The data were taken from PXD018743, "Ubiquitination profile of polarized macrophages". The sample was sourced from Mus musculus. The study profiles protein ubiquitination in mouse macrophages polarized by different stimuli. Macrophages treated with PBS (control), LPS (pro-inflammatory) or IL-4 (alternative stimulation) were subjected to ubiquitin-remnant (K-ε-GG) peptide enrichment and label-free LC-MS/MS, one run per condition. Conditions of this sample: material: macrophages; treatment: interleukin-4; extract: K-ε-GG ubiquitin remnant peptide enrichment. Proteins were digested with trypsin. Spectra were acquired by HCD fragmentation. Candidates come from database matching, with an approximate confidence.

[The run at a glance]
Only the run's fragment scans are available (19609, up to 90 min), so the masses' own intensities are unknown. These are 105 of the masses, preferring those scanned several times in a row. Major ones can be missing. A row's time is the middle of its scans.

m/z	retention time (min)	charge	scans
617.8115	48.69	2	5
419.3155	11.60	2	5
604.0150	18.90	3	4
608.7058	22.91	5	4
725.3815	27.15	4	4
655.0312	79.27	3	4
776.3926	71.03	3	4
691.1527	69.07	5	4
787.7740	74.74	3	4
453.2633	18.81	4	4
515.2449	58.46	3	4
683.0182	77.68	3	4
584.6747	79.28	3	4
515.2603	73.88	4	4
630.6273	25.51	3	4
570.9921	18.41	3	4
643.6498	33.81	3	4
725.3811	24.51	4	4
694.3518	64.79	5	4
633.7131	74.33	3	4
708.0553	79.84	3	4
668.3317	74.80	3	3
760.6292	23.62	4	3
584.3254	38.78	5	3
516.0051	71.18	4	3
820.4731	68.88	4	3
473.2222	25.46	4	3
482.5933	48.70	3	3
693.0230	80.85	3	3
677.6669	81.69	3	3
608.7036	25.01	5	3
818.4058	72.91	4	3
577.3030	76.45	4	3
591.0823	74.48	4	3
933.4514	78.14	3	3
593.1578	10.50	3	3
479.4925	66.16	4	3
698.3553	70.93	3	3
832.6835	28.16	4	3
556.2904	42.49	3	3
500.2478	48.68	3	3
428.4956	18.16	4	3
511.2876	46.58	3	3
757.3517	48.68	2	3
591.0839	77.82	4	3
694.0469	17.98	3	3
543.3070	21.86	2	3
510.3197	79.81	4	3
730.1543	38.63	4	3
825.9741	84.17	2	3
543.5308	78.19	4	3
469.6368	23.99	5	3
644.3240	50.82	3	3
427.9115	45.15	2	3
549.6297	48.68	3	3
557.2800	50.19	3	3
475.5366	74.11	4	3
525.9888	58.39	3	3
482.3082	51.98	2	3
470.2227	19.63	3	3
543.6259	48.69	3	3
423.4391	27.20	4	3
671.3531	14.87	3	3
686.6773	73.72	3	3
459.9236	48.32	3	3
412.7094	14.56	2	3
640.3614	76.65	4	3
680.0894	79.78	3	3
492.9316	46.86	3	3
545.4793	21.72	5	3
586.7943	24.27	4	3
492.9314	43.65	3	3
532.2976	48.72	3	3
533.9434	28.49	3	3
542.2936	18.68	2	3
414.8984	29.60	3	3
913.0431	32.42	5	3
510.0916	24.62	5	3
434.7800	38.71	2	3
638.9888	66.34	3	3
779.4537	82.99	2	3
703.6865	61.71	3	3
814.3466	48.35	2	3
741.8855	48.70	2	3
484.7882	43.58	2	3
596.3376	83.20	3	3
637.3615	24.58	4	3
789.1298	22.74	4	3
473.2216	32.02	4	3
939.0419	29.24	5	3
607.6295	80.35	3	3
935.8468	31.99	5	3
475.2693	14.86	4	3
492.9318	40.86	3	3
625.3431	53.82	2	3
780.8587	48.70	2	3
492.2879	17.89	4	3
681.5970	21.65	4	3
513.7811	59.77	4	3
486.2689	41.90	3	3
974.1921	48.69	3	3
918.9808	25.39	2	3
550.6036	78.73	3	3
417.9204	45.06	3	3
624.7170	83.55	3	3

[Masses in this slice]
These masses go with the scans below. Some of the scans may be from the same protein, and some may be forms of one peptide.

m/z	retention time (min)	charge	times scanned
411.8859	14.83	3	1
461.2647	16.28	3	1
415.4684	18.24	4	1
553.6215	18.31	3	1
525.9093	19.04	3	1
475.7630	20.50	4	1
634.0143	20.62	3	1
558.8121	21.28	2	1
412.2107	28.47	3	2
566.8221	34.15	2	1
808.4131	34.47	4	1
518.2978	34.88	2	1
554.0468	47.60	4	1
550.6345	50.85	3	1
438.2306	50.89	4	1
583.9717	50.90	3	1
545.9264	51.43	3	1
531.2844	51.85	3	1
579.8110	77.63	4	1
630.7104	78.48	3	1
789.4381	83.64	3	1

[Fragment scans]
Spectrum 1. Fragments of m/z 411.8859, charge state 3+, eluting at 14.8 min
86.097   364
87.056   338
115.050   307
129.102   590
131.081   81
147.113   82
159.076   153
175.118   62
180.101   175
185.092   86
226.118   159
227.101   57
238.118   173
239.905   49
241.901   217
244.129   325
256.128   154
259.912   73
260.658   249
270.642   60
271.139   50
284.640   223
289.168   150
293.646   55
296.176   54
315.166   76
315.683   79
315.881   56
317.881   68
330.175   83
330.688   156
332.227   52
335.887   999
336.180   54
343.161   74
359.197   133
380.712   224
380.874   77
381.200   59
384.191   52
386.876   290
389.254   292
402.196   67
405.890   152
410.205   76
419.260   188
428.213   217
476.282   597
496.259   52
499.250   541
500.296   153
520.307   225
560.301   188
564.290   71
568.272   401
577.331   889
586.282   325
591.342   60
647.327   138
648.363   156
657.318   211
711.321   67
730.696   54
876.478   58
Peak labels: {"147.11": "y1", "389.25": "y2", "476.28": "y3", "577.33": "y4", "289.17": "y4^2", "648.36": "y5", "244.13": "b2", "428.21": "b4", "499.25": "b5", "586.28": "b6", "293.65": "b6^2", "657.32": "b7", "129.10": "y1-H2O", "560.30": "y4-NH3", "315.68": "y5-H2O^2", "359.20": "y6-H2O^2", "226.12": "b2-H2O", "227.10": "b2-NH3", "410.21": "b4-H2O", "568.27": "b6-H2O", "284.64": "b6-H2O^2", "131.08": "int SA-CO", "159.08": "int SA", "185.09": "int PS", "238.12": "int PSA-H2O", "256.13": "int PSA", "330.18": "int SK[+114.0429]", "343.16": "int PSAS"}
Candidate: KDPSASATSK[+114.0429]K [good, 95%]; alternatively KDPSASATSKK[+114.0429] [speculative, 5%]
Source protein: Matrin-3 (Matr3, Q8K310)

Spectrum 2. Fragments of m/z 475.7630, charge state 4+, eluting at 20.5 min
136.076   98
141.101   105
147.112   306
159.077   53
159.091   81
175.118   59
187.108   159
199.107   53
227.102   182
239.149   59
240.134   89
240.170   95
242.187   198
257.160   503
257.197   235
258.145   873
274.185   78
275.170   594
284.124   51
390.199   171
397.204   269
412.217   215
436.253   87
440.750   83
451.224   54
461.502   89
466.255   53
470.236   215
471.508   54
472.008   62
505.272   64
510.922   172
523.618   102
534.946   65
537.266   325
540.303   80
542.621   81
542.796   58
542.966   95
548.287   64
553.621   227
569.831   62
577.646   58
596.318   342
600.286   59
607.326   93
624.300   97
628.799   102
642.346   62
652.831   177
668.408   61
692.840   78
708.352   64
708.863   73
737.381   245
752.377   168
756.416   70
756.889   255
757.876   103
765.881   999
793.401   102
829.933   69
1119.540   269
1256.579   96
Peak labels: {"147.11": "y1", "275.17": "y2", "390.20": "y3", "537.27": "y4", "1119.54": "y8", "652.83": "y10^2", "765.88": "y12^2", "510.92": "y12^3", "829.93": "y13^2", "553.62": "y13^3", "596.32": "y14^3", "242.19": "b2", "542.62": "b13^3", "257.16": "y2-H2O", "258.15": "y2-NH3", "708.35": "y11-H2O^2", "471.51": "precursor-NH3^4", "199.11": "int PE-CO", "227.10": "int PE", "257.20": "int KK", "284.12": "int PEG", "412.22": "int KPEG", "624.30": "int PEGKPD"}
Candidate: IKKPEGKPDQK[+114.0429]FDQK [firm, 98%]
Source protein: Matrin-3 (Matr3, Q8K310)

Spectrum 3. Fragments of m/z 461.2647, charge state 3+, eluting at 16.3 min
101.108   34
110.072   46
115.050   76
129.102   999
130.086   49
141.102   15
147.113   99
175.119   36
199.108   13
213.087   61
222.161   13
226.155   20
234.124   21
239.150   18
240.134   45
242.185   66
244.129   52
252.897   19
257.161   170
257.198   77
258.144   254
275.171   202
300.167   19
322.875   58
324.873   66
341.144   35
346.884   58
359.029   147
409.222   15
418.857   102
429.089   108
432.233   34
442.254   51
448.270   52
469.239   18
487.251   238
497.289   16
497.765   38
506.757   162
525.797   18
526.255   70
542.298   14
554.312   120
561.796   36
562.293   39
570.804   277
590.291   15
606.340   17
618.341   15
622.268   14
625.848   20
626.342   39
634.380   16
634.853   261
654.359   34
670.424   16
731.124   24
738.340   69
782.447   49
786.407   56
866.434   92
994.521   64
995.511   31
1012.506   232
Relative to scan 2, this peptide measures about 518.25 Da lighter. Shared peaks include that scan's b2, y1 and y2. Moved by the same mass, divided by the ion's charge: that scan's y12^2 to 506.76 (y8^2 here), y13^2 to 570.80 (y9^2 here).
Peak labels: {"147.11": "y1", "275.17": "y2", "487.25": "y4", "244.13": "y4^2", "786.41": "y6", "1012.51": "y8", "506.76": "y8^2", "570.80": "y9^2", "634.85": "y10^2", "242.19": "b2", "448.27": "b7^2", "554.31": "b9^2", "618.34": "b10^2", "129.10": "y1-H2O", "130.09": "y1-NH3", "257.16": "y2-H2O", "258.14": "y2-NH3", "469.24": "y4-H2O", "561.80": "y9-H2O^2", "562.29": "y9-NH3^2", "625.85": "y10-H2O^2", "626.34": "y10-NH3^2", "213.09": "int PD", "226.16": "int KP", "257.20": "int KK", "300.17": "int GK[+114.0429]", "341.14": "int PDQ", "738.34": "int PEGK[+114.0429]PD", "101.11": "immonium K"}
Candidate: IKKPEGK[+114.0429]PDQK [firm, 99%]
Source protein: Matrin-3 (Matr3, Q8K310)

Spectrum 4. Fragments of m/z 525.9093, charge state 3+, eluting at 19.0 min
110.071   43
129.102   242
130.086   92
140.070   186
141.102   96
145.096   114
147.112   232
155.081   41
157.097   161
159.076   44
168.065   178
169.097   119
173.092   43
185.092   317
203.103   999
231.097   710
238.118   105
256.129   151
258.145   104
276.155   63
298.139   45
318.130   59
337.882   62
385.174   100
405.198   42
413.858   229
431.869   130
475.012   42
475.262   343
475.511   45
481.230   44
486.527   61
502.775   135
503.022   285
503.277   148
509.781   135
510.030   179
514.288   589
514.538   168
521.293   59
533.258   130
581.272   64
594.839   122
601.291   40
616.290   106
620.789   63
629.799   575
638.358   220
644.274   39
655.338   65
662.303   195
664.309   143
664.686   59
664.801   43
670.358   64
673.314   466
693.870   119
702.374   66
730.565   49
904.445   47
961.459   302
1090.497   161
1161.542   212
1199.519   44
Peak labels: {"147.11": "y1", "276.16": "y2", "405.20": "y3", "203.10": "y3^2", "533.26": "y4", "662.30": "y5", "904.45": "y6", "961.46": "y7", "481.23": "y7^2", "1090.50": "y8", "1161.54": "y9", "581.27": "y9^2", "629.80": "y10^2", "673.31": "y11^2", "231.10": "b2", "318.13": "b3", "129.10": "y1-H2O", "130.09": "y1-NH3", "258.15": "y2-H2O", "620.79": "y10-H2O^2", "664.31": "y11-H2O^2", "664.80": "y11-NH3^2", "141.10": "int PA-CO", "157.10": "int SP-CO", "169.10": "int PA", "185.09": "int SP", "238.12": "int SPA-H2O", "256.13": "int SPA", "298.14": "int PAE", "385.17": "int ESPA"}
Candidate: TESPAEGK[+114.0429]EQEEK [firm, 99%]
Source protein: Matrin-3 (Matr3, Q8K310)

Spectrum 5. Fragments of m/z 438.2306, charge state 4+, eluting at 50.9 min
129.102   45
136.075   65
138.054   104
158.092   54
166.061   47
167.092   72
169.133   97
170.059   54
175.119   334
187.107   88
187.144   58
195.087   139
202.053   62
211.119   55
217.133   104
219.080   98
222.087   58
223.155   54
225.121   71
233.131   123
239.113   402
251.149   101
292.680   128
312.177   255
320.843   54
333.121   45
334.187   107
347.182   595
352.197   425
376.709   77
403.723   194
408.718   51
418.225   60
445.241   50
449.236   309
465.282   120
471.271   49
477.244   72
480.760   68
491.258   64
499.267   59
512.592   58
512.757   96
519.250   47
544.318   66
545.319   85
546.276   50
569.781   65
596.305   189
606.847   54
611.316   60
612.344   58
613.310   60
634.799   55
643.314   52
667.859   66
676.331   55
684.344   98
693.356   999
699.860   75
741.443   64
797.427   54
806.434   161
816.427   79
Peak labels: {"175.12": "y1", "312.18": "y2", "449.24": "y3", "225.12": "y3^2", "596.31": "y4", "693.36": "y5", "347.18": "y5^2", "806.43": "y6", "403.72": "y6^2", "477.24": "y7^2", "512.76": "y8^2", "569.78": "y9^2", "643.31": "y10^2", "699.86": "y11^2", "512.59": "y12^3", "546.28": "y13^3", "352.20": "b3", "465.28": "b4", "612.34": "b5", "797.43": "b7", "158.09": "y1-NH3", "676.33": "y5-NH3", "445.24": "y7-CH4SO^2", "480.76": "y8-CH4SO^2", "611.32": "y10-CH4SO^2", "634.80": "y10-NH3^2", "667.86": "y11-CH4SO^2", "334.19": "b3-H2O", "187.14": "a2", "211.12": "int TH-CO", "219.08": "int AM[+15.9949]", "223.16": "int HL-CO", "239.11": "int TH", "251.15": "int HL", "333.12": "int NAM[+15.9949]", "499.27": "int THLF"}
Candidate: ITHLFNAM[+15.9949]LPFHHR [firm, 99%]
Source protein: N-acetylglucosamine-6-phosphate deacetylase (Amdhd2, Q8JZV7)

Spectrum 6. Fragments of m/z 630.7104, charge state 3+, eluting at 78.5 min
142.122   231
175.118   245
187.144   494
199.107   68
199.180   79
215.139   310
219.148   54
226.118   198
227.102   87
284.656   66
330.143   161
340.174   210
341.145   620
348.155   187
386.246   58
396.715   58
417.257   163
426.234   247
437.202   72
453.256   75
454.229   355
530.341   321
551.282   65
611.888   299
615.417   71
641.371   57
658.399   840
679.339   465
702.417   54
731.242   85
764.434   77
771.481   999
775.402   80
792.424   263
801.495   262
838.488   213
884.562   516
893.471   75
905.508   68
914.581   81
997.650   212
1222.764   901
Peak labels: {"175.12": "y1", "417.26": "y2", "530.34": "y3", "658.40": "y4", "771.48": "y5", "386.25": "y5^2", "884.56": "y6", "997.65": "y7", "1222.76": "y9", "611.89": "y9^2", "838.49": "y13^2", "215.14": "b2", "893.47": "b8", "641.37": "y4-NH3", "187.14": "a2", "199.11": "int TP", "226.12": "int PQ", "227.10": "int PE", "341.15": "int PEN", "454.23": "int PENL", "551.28": "int PENLP", "679.34": "int PENLPQ"}
Candidate: ITPENLPQILLQLK[+114.0429]R [firm, 99%]
Source protein: Matrin-3 (Matr3, Q8K310)

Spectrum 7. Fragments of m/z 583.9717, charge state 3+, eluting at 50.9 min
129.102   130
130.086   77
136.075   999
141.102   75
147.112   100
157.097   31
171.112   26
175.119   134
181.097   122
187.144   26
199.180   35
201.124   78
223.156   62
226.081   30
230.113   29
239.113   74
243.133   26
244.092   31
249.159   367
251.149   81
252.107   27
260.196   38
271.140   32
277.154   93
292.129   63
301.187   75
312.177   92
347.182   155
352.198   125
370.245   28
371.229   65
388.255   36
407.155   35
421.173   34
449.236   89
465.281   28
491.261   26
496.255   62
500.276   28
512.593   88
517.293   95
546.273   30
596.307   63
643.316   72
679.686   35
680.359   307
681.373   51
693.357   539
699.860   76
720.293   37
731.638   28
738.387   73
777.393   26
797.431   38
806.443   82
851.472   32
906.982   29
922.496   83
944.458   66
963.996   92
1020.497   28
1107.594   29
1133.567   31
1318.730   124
The same neutral mass as scan 5, at another charge and at about the same time. Shared peaks include scan 5's y4, y5, y5^2, y6, y10^2, y11^2, y12^3 and y13^3.
Peak labels: {"175.12": "y1", "312.18": "y2", "449.24": "y3", "596.31": "y4", "693.36": "y5", "347.18": "y5^2", "806.44": "y6", "643.32": "y10^2", "699.86": "y11^2", "512.59": "y12^3", "546.27": "y13^3", "352.20": "b3", "465.28": "b4", "797.43": "b7", "944.46": "b8", "187.14": "a2"}
Candidate: ITHLFNAM[+15.9949]LPFHHR [firm, 99%]
Source protein: N-acetylglucosamine-6-phosphate deacetylase (Amdhd2, Q8JZV7)

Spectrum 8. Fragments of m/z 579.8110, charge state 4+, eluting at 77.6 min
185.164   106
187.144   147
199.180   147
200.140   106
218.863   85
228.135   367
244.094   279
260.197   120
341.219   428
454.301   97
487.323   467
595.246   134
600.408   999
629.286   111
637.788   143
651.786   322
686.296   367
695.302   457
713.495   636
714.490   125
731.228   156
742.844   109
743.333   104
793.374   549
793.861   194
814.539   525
Peak labels: {"260.20": "y2", "187.14": "y3^2", "487.32": "y4", "600.41": "y5", "713.50": "y6", "814.54": "y7", "244.09": "b2", "595.25": "b10^2", "651.79": "b11^2", "695.30": "b12^2", "686.30": "b12-H2O^2", "742.84": "b13-H2O^2", "743.33": "b13-NH3^2", "793.86": "b14-NH3^2", "200.14": "int LN-CO", "228.14": "int LN", "341.22": "int LLN", "454.30": "int LLNL"}
Candidate: DQQGPHTHQC[+57.0215]LSLTLLNLLK [firm, 99%]
Source protein: Ubiquitin carboxyl-terminal hydrolase 30 (Usp30, Q3UN04)

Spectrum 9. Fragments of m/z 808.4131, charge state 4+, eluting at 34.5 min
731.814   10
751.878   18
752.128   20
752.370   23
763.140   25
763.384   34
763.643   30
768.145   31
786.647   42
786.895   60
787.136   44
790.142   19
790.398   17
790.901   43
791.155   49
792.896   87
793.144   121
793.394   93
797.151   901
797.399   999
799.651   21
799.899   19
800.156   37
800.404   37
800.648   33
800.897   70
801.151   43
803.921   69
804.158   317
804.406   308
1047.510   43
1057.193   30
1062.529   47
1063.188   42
Peak labels: no ion series assigned
Candidate: not identified

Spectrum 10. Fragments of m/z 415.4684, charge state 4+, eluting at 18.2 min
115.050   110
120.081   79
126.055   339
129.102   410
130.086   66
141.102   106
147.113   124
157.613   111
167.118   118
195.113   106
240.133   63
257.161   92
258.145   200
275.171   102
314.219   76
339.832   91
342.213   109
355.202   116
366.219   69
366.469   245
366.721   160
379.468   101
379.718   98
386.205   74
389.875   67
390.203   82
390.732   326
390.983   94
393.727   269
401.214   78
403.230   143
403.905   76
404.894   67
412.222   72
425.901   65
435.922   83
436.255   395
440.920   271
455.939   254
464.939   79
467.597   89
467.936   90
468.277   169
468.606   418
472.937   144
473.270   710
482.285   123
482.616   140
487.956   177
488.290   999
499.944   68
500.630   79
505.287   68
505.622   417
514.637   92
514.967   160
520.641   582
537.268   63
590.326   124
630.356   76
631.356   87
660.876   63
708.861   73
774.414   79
Against scan 2, this peptide measures about 241.18 Da lighter. Shared peaks include that scan's y1, y2, y3 and y4.
Peak labels: {"147.11": "y1", "275.17": "y2", "390.20": "y3", "537.27": "y4", "355.20": "b3", "412.22": "b4", "129.10": "y1-H2O", "130.09": "y1-NH3", "257.16": "y2-H2O", "258.15": "y2-NH3", "120.08": "immonium F"}
Candidate: KPEGKPDQK[+114.0429]FDQK [fair, 65%]; alternatively KPEGK[+114.0429]PDQKFDQK [speculative, 15%]; alternatively K[+114.0429]PEGKPDQKFDQK [speculative, 10%]
Source protein: Matrin-3 (Matr3, Q8K310)

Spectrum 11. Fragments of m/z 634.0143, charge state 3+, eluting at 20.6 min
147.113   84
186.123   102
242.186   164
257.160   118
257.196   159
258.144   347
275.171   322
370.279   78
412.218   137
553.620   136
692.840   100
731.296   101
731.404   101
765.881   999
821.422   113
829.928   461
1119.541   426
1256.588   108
The same neutral mass as scan 2, at another charge and at about the same time. Recurring here: that scan's b2, y1, y2, y8, y12^2, y13^2 and y13^3.
Peak labels: {"147.11": "y1", "275.17": "y2", "1119.54": "y8", "765.88": "y12^2", "829.93": "y13^2", "553.62": "y13^3", "242.19": "b2", "370.28": "b3", "257.16": "y2-H2O", "258.14": "y2-NH3", "821.42": "y13-NH3^2", "186.12": "int GK", "257.20": "int KK", "412.22": "int KPEG"}
Candidate: IKKPEGKPDQK[+114.0429]FDQK [good, 90%]
Source protein: Matrin-3 (Matr3, Q8K310)

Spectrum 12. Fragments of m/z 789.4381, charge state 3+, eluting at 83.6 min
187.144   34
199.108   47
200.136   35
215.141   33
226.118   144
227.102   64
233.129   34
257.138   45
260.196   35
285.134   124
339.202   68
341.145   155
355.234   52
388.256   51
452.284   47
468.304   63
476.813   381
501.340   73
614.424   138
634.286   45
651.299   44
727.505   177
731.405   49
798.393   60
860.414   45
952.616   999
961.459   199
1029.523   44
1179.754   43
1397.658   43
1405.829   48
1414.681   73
Peak labels: {"260.20": "y2", "388.26": "y3", "501.34": "y4", "614.42": "y5", "727.51": "y6", "952.62": "y8", "476.81": "y8^2", "1179.75": "y10", "1405.83": "y12", "860.41": "b6", "961.46": "b7", "651.30": "b10^2", "1414.68": "b11", "468.30": "y8-NH3^2", "1397.66": "b11-NH3", "233.13": "a2", "187.14": "int IT-CO", "199.11": "int TP", "215.14": "int IT", "226.12": "int PQ", "227.10": "int PE", "339.20": "int LPQ", "341.15": "int PEN", "355.23": "int QIL", "452.28": "int LPQI", "798.39": "int PEDK[+114.0429]IT"}
Candidate: YPEDK[+114.0429]ITPENLPQILLQLK [firm, 99%]
Source protein: Matrin-3 (Matr3, Q8K310)

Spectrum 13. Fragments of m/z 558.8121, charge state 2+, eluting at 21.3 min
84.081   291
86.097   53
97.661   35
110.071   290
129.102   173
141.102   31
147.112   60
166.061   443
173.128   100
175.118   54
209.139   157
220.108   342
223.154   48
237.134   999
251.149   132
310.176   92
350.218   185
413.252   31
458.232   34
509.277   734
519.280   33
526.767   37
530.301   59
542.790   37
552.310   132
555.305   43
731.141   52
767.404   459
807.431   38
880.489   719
Peak labels: {"147.11": "y1", "310.18": "y2", "552.31": "y3", "767.40": "y5", "880.49": "y6", "509.28": "y7^2", "237.13": "b2", "350.22": "b3", "129.10": "y1-H2O", "209.14": "a2", "223.15": "int HL-CO", "251.15": "int HL", "458.23": "int SQK[+114.0429]", "84.08": "immonium K-NH3", "86.10": "immonium L/I", "110.07": "immonium H"}
Candidate: VHLSQK[+114.0429]YK [firm, 99%]
Source protein: Matrin-3 (Matr3, Q8K310)

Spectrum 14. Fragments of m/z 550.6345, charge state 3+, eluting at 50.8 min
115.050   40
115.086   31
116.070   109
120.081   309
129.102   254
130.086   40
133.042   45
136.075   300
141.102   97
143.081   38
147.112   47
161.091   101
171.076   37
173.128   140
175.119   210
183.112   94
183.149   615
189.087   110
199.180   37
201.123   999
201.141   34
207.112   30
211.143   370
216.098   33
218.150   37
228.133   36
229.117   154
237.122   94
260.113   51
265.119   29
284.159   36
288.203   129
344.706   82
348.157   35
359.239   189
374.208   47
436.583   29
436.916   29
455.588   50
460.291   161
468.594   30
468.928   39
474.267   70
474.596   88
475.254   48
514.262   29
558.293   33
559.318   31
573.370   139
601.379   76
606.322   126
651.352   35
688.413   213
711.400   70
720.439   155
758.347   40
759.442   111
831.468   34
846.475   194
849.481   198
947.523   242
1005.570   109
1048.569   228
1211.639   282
Peak labels: {"175.12": "y1", "288.20": "y2", "359.24": "y3", "601.38": "y4", "688.41": "y5", "344.71": "y5^2", "759.44": "y6", "846.48": "y7", "947.52": "y8", "474.27": "y8^2", "1048.57": "y9", "1211.64": "y10", "606.32": "y10^2", "711.40": "y12^2", "474.60": "y12^3", "229.12": "b2", "201.12": "a2", "161.09": "int TS-CO", "171.08": "int TS-H2O", "183.15": "int LP-CO", "189.09": "int TS", "211.14": "int LP", "237.12": "int YT-CO", "265.12": "int YT", "374.21": "int PIY", "475.25": "int PIYT", "136.08": "immonium Y"}
Candidate: DLPIYTTSASK[+114.0429]AIR [firm, 99%]
Source protein: Palmitoyltransferase ZDHHC20 (Zdhhc20, Q5Y5T1)

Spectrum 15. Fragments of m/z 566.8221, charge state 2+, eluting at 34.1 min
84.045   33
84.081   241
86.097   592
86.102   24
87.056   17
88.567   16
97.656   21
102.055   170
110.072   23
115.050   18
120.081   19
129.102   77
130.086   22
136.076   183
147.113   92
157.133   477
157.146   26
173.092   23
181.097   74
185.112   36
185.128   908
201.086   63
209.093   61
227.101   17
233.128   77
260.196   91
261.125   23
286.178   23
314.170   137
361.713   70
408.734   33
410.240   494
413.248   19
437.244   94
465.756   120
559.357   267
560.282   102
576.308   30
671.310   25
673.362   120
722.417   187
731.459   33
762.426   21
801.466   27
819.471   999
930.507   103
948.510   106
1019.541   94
Peak labels: {"147.11": "y1", "260.20": "y2", "559.36": "y4", "722.42": "y5", "361.71": "y5^2", "819.47": "y6", "410.24": "y6^2", "948.51": "y7", "1019.54": "y8", "185.13": "b2", "314.17": "b3", "129.10": "y1-H2O", "130.09": "y1-NH3", "930.51": "y7-H2O", "465.76": "y7-H2O^2", "157.13": "a2", "286.18": "a3", "173.09": "int AE-CO", "201.09": "int AE", "209.09": "int EP-H2O", "227.10": "int EP", "233.13": "int PY-CO", "261.13": "int PY", "413.25": "int GK[+114.0429]I", "560.28": "int PYGK[+114.0429]", "673.36": "int PYGK[+114.0429]I", "84.05": "immonium E-H2O", "84.08": "immonium K-NH3", "86.10": "immonium L/I", "102.06": "immonium E", "136.08": "immonium Y"}
Candidate: LAEPYGK[+114.0429]IK [firm, 99%]
Source protein: Matrin-3 (Matr3, Q8K310)

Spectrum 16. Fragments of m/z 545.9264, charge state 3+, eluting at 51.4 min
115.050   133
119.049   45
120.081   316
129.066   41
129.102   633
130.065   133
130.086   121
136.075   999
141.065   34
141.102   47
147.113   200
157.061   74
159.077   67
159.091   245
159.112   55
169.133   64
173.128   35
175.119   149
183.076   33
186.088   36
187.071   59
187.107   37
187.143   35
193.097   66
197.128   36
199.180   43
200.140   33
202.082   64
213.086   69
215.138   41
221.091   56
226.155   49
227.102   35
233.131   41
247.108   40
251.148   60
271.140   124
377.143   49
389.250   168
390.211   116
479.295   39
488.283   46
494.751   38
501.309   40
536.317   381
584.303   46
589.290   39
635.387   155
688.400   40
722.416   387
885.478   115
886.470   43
Peak labels: {"147.11": "y1", "389.25": "y2", "536.32": "y3", "635.39": "y4", "722.42": "y5", "885.48": "y6", "202.08": "b2", "129.10": "y1-H2O", "130.09": "y1-NH3", "159.11": "int SV-CO", "187.11": "int SV", "193.10": "int GY-CO", "221.09": "int GY", "390.21": "int FK[+114.0429]", "120.08": "immonium F", "136.08": "immonium Y"}
Candidate: SNGYEEAYSVFK[+114.0429]K [firm, 99%]
Source protein: Platelet-activating factor acetylhydrolase IB subunit beta (Pafah1b1, P63005)

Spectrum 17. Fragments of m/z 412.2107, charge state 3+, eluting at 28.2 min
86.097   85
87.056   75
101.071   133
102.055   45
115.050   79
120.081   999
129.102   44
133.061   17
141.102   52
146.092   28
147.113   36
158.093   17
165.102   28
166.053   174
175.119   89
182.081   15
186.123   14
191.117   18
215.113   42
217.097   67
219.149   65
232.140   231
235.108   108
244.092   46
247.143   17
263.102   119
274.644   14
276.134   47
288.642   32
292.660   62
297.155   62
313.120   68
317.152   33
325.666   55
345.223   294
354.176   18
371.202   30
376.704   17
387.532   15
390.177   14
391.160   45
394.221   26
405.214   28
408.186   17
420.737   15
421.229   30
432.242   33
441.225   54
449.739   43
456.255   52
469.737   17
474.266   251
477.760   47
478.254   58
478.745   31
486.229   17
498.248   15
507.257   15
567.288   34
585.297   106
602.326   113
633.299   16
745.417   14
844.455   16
Peak labels: {"175.12": "y1", "232.14": "y2", "345.22": "y3", "474.27": "y4", "602.33": "y5", "844.46": "y6", "263.10": "b2", "391.16": "b3", "633.30": "b4", "317.15": "b4^2", "158.09": "y1-NH3", "215.11": "y2-NH3", "456.26": "y4-H2O", "585.30": "y5-NH3", "292.66": "y5-H2O^2", "477.76": "y7-H2O^2", "478.25": "y7-NH3^2", "235.11": "a2", "244.09": "int DQ", "371.20": "int QK[+114.0429]", "486.23": "int DQK[+114.0429]", "86.10": "immonium L/I", "101.07": "immonium Q", "102.06": "immonium E", "120.08": "immonium F"}
Candidate: FDQK[+114.0429]QELGR [firm, 99%]
Source protein: Matrin-3 (Matr3, Q8K310)

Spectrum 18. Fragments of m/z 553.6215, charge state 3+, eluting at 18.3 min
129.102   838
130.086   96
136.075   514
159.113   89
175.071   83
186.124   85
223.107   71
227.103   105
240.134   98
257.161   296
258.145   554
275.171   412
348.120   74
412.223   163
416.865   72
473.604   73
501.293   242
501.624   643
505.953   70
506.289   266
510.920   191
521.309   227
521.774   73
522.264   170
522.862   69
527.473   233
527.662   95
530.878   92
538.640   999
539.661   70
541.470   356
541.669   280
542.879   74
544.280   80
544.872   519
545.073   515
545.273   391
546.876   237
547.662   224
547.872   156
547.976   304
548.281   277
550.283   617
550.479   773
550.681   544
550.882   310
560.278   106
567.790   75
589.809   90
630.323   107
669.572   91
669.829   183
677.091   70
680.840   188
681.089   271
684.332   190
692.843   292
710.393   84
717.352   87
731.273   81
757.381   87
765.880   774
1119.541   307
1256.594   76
Against scan 11, this peptide measures about 241.18 Da lighter. The peaks in common include that scan's y2, y8 and y12^2.
Peak labels: {"275.17": "y2", "1119.54": "y8", "560.28": "y8^2", "717.35": "y11^2", "765.88": "y12^2", "510.92": "y12^3", "412.22": "b4", "692.84": "b11^2", "129.10": "y1-H2O", "130.09": "y1-NH3", "257.16": "y2-H2O", "258.15": "y2-NH3", "684.33": "b11-NH3^2"}
Candidate: KPEGKPDQK[+114.0429]FDQK [good, 90%]
Source protein: Matrin-3 (Matr3, Q8K310)

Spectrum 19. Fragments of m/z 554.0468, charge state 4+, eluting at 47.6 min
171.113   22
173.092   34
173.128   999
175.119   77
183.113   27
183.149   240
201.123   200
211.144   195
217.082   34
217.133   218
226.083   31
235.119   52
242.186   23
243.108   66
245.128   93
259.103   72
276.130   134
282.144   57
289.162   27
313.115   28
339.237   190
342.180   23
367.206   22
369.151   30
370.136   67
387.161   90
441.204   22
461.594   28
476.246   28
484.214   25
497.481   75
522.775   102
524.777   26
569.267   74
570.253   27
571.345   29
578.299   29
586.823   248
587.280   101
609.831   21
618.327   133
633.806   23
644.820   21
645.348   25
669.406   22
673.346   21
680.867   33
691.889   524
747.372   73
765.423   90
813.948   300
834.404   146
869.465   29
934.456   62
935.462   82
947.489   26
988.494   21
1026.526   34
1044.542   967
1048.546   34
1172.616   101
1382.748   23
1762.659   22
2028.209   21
Peak labels: {"175.12": "y1", "289.16": "y2", "618.33": "y4", "747.37": "y5", "834.40": "y6", "947.49": "y7", "1044.54": "y8", "522.78": "y8^2", "586.82": "y9^2", "691.89": "y11^2", "461.59": "y11^3", "765.42": "y12^2", "813.95": "y13^2", "201.12": "b2", "587.28": "b6", "1026.53": "y8-H2O", "869.47": "y14-NH3^2", "183.11": "b2-H2O", "441.20": "b5-H2O", "569.27": "b6-H2O", "570.25": "b6-NH3", "173.13": "a2", "171.11": "int IG", "183.15": "int PI-CO", "211.14": "int PI", "217.08": "int SE", "217.13": "int PF-CO", "242.19": "int IK", "243.11": "int NQ", "245.13": "int PF", "259.10": "int GSN", "339.24": "int PIK", "342.18": "int PFP", "387.16": "int GSNQ"}
Candidate: SIGSNQPFPIKPLSESK[+114.0429]NR [firm, 99%]
Source protein: Palmitoyltransferase ZDHHC20 (Zdhhc20, Q5Y5T1)

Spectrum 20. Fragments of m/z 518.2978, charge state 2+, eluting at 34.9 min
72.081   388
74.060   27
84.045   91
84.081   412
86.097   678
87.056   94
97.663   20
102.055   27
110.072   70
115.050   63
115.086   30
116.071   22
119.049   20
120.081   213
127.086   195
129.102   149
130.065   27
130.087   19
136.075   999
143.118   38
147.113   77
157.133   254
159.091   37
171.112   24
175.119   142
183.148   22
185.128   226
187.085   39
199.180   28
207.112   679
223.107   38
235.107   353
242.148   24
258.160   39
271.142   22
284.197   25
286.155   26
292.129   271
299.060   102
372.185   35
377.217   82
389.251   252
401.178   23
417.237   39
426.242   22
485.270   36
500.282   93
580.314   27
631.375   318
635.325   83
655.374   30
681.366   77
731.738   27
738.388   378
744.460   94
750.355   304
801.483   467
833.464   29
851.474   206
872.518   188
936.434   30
Peak labels: {"147.11": "y1", "389.25": "y2", "631.38": "y4", "744.46": "y5", "801.48": "y6", "872.52": "y7", "235.11": "b2", "292.13": "b3", "129.10": "y1-H2O", "130.09": "y1-NH3", "500.28": "b5-H2O", "207.11": "a2", "143.12": "int GL-CO", "171.11": "int GL", "242.15": "int AGL", "284.20": "int GLL", "372.19": "int EK[+114.0429]", "485.27": "int LEK[+114.0429]", "84.05": "immonium E-H2O", "84.08": "immonium K-NH3", "86.10": "immonium L/I", "102.06": "immonium E", "136.08": "immonium Y"}
Candidate: YAGLLEK[+114.0429]K [good, 90%]
Source protein: Platelet-activating factor acetylhydrolase IB subunit beta (Pafah1b1, P63005)

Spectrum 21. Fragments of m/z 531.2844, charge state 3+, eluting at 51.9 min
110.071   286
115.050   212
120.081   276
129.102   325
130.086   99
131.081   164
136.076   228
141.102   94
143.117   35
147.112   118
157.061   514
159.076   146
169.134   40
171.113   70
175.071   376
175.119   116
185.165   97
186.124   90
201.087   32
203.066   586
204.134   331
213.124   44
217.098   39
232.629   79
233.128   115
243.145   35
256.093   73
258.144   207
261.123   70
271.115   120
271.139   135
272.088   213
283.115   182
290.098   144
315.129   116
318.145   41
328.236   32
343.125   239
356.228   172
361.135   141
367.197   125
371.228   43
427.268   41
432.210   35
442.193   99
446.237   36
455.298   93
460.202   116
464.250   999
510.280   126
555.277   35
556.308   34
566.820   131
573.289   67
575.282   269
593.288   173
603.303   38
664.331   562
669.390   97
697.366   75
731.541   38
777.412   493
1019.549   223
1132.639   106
Peak labels: {"147.11": "y1", "204.13": "y2", "367.20": "y3", "464.25": "y4", "232.63": "y4^2", "593.29": "y5", "664.33": "y6", "777.41": "y7", "1019.55": "y8", "510.28": "y8^2", "1132.64": "y9", "566.82": "y9^2", "203.07": "b2", "290.10": "b3", "361.14": "b4", "460.20": "b5", "573.29": "b6", "129.10": "y1-H2O", "130.09": "y1-NH3", "186.12": "y2-H2O", "446.24": "y4-H2O", "575.28": "y5-H2O", "272.09": "b3-H2O", "343.13": "b4-H2O", "442.19": "b5-H2O", "555.28": "b6-H2O", "175.07": "a2", "432.21": "a5", "131.08": "int SA-CO", "143.12": "int AV-CO", "159.08": "int SA", "171.11": "int AV", "201.09": "int AE", "233.13": "int PY-CO", "258.14": "int SAV", "261.12": "int PY", "318.15": "int PYG", "328.24": "int LK[+114.0429]-CO", "356.23": "int LK[+114.0429]", "371.23": "int SAVL", "427.27": "int K[+114.0429]LA", "455.30": "int VLK[+114.0429]", "556.31": "int K[+114.0429]LAE", "136.08": "immonium Y"}
Candidate: SDSAVLK[+114.0429]LAEPYGK [firm, 99%]
Source protein: Matrin-3 (Matr3, Q8K310)

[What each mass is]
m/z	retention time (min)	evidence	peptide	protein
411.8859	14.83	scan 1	KDPSASATSK[+114.0429]K (site uncertain)	Matr3
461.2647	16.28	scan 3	IKKPEGK[+114.0429]PDQK	Matr3
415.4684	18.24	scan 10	KPEGKPDQK[+114.0429]FDQK (site uncertain)	Matr3
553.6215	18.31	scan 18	KPEGKPDQK[+114.0429]FDQK	Matr3
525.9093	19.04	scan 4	TESPAEGK[+114.0429]EQEEK	Matr3
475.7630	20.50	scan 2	IKKPEGKPDQK[+114.0429]FDQK	Matr3
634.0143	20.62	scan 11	IKKPEGKPDQK[+114.0429]FDQK	Matr3
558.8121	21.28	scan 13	VHLSQK[+114.0429]YK	Matr3
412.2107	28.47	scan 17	FDQK[+114.0429]QELGR	Matr3
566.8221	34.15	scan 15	LAEPYGK[+114.0429]IK	Matr3
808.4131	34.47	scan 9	no label	-
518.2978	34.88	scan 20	YAGLLEK[+114.0429]K	Pafah1b1
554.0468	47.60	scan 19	SIGSNQPFPIKPLSESK[+114.0429]NR	Zdhhc20
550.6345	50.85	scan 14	DLPIYTTSASK[+114.0429]AIR	Zdhhc20
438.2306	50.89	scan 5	ITHLFNAM[+15.9949]LPFHHR	Amdhd2
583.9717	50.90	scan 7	ITHLFNAM[+15.9949]LPFHHR	Amdhd2
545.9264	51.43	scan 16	SNGYEEAYSVFK[+114.0429]K	Pafah1b1
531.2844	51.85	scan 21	SDSAVLK[+114.0429]LAEPYGK	Matr3
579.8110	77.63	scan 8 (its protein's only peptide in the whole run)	DQQGPHTHQC[+57.0215]LSLTLLNLLK	Usp30 (rests on one peptide)
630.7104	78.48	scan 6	ITPENLPQILLQLK[+114.0429]R	Matr3
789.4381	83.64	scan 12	YPEDK[+114.0429]ITPENLPQILLQLK	Matr3

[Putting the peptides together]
- Scans 1, 2, 3, 4, 6, 10, 11, 12, 13, 15, 17, 18 and 21: 11 peptides of Matrin-3 (Matr3, Q8K310). These scans cover residues 128-147, 468-475, 477-496, 509-524, 617-629 and 701-711 of its 846 residues.
- Scans 14 and 19: 2 peptides of Palmitoyltransferase ZDHHC20 (Zdhhc20, Q5Y5T1). These scans cover residues 113-126 and 330-348 of its 380 residues.
- Scans 16 and 20: 2 peptides of Platelet-activating factor acetylhydrolase IB subunit beta (Pafah1b1, P63005). These scans cover residues 21-33 and 47-54 of its 410 residues.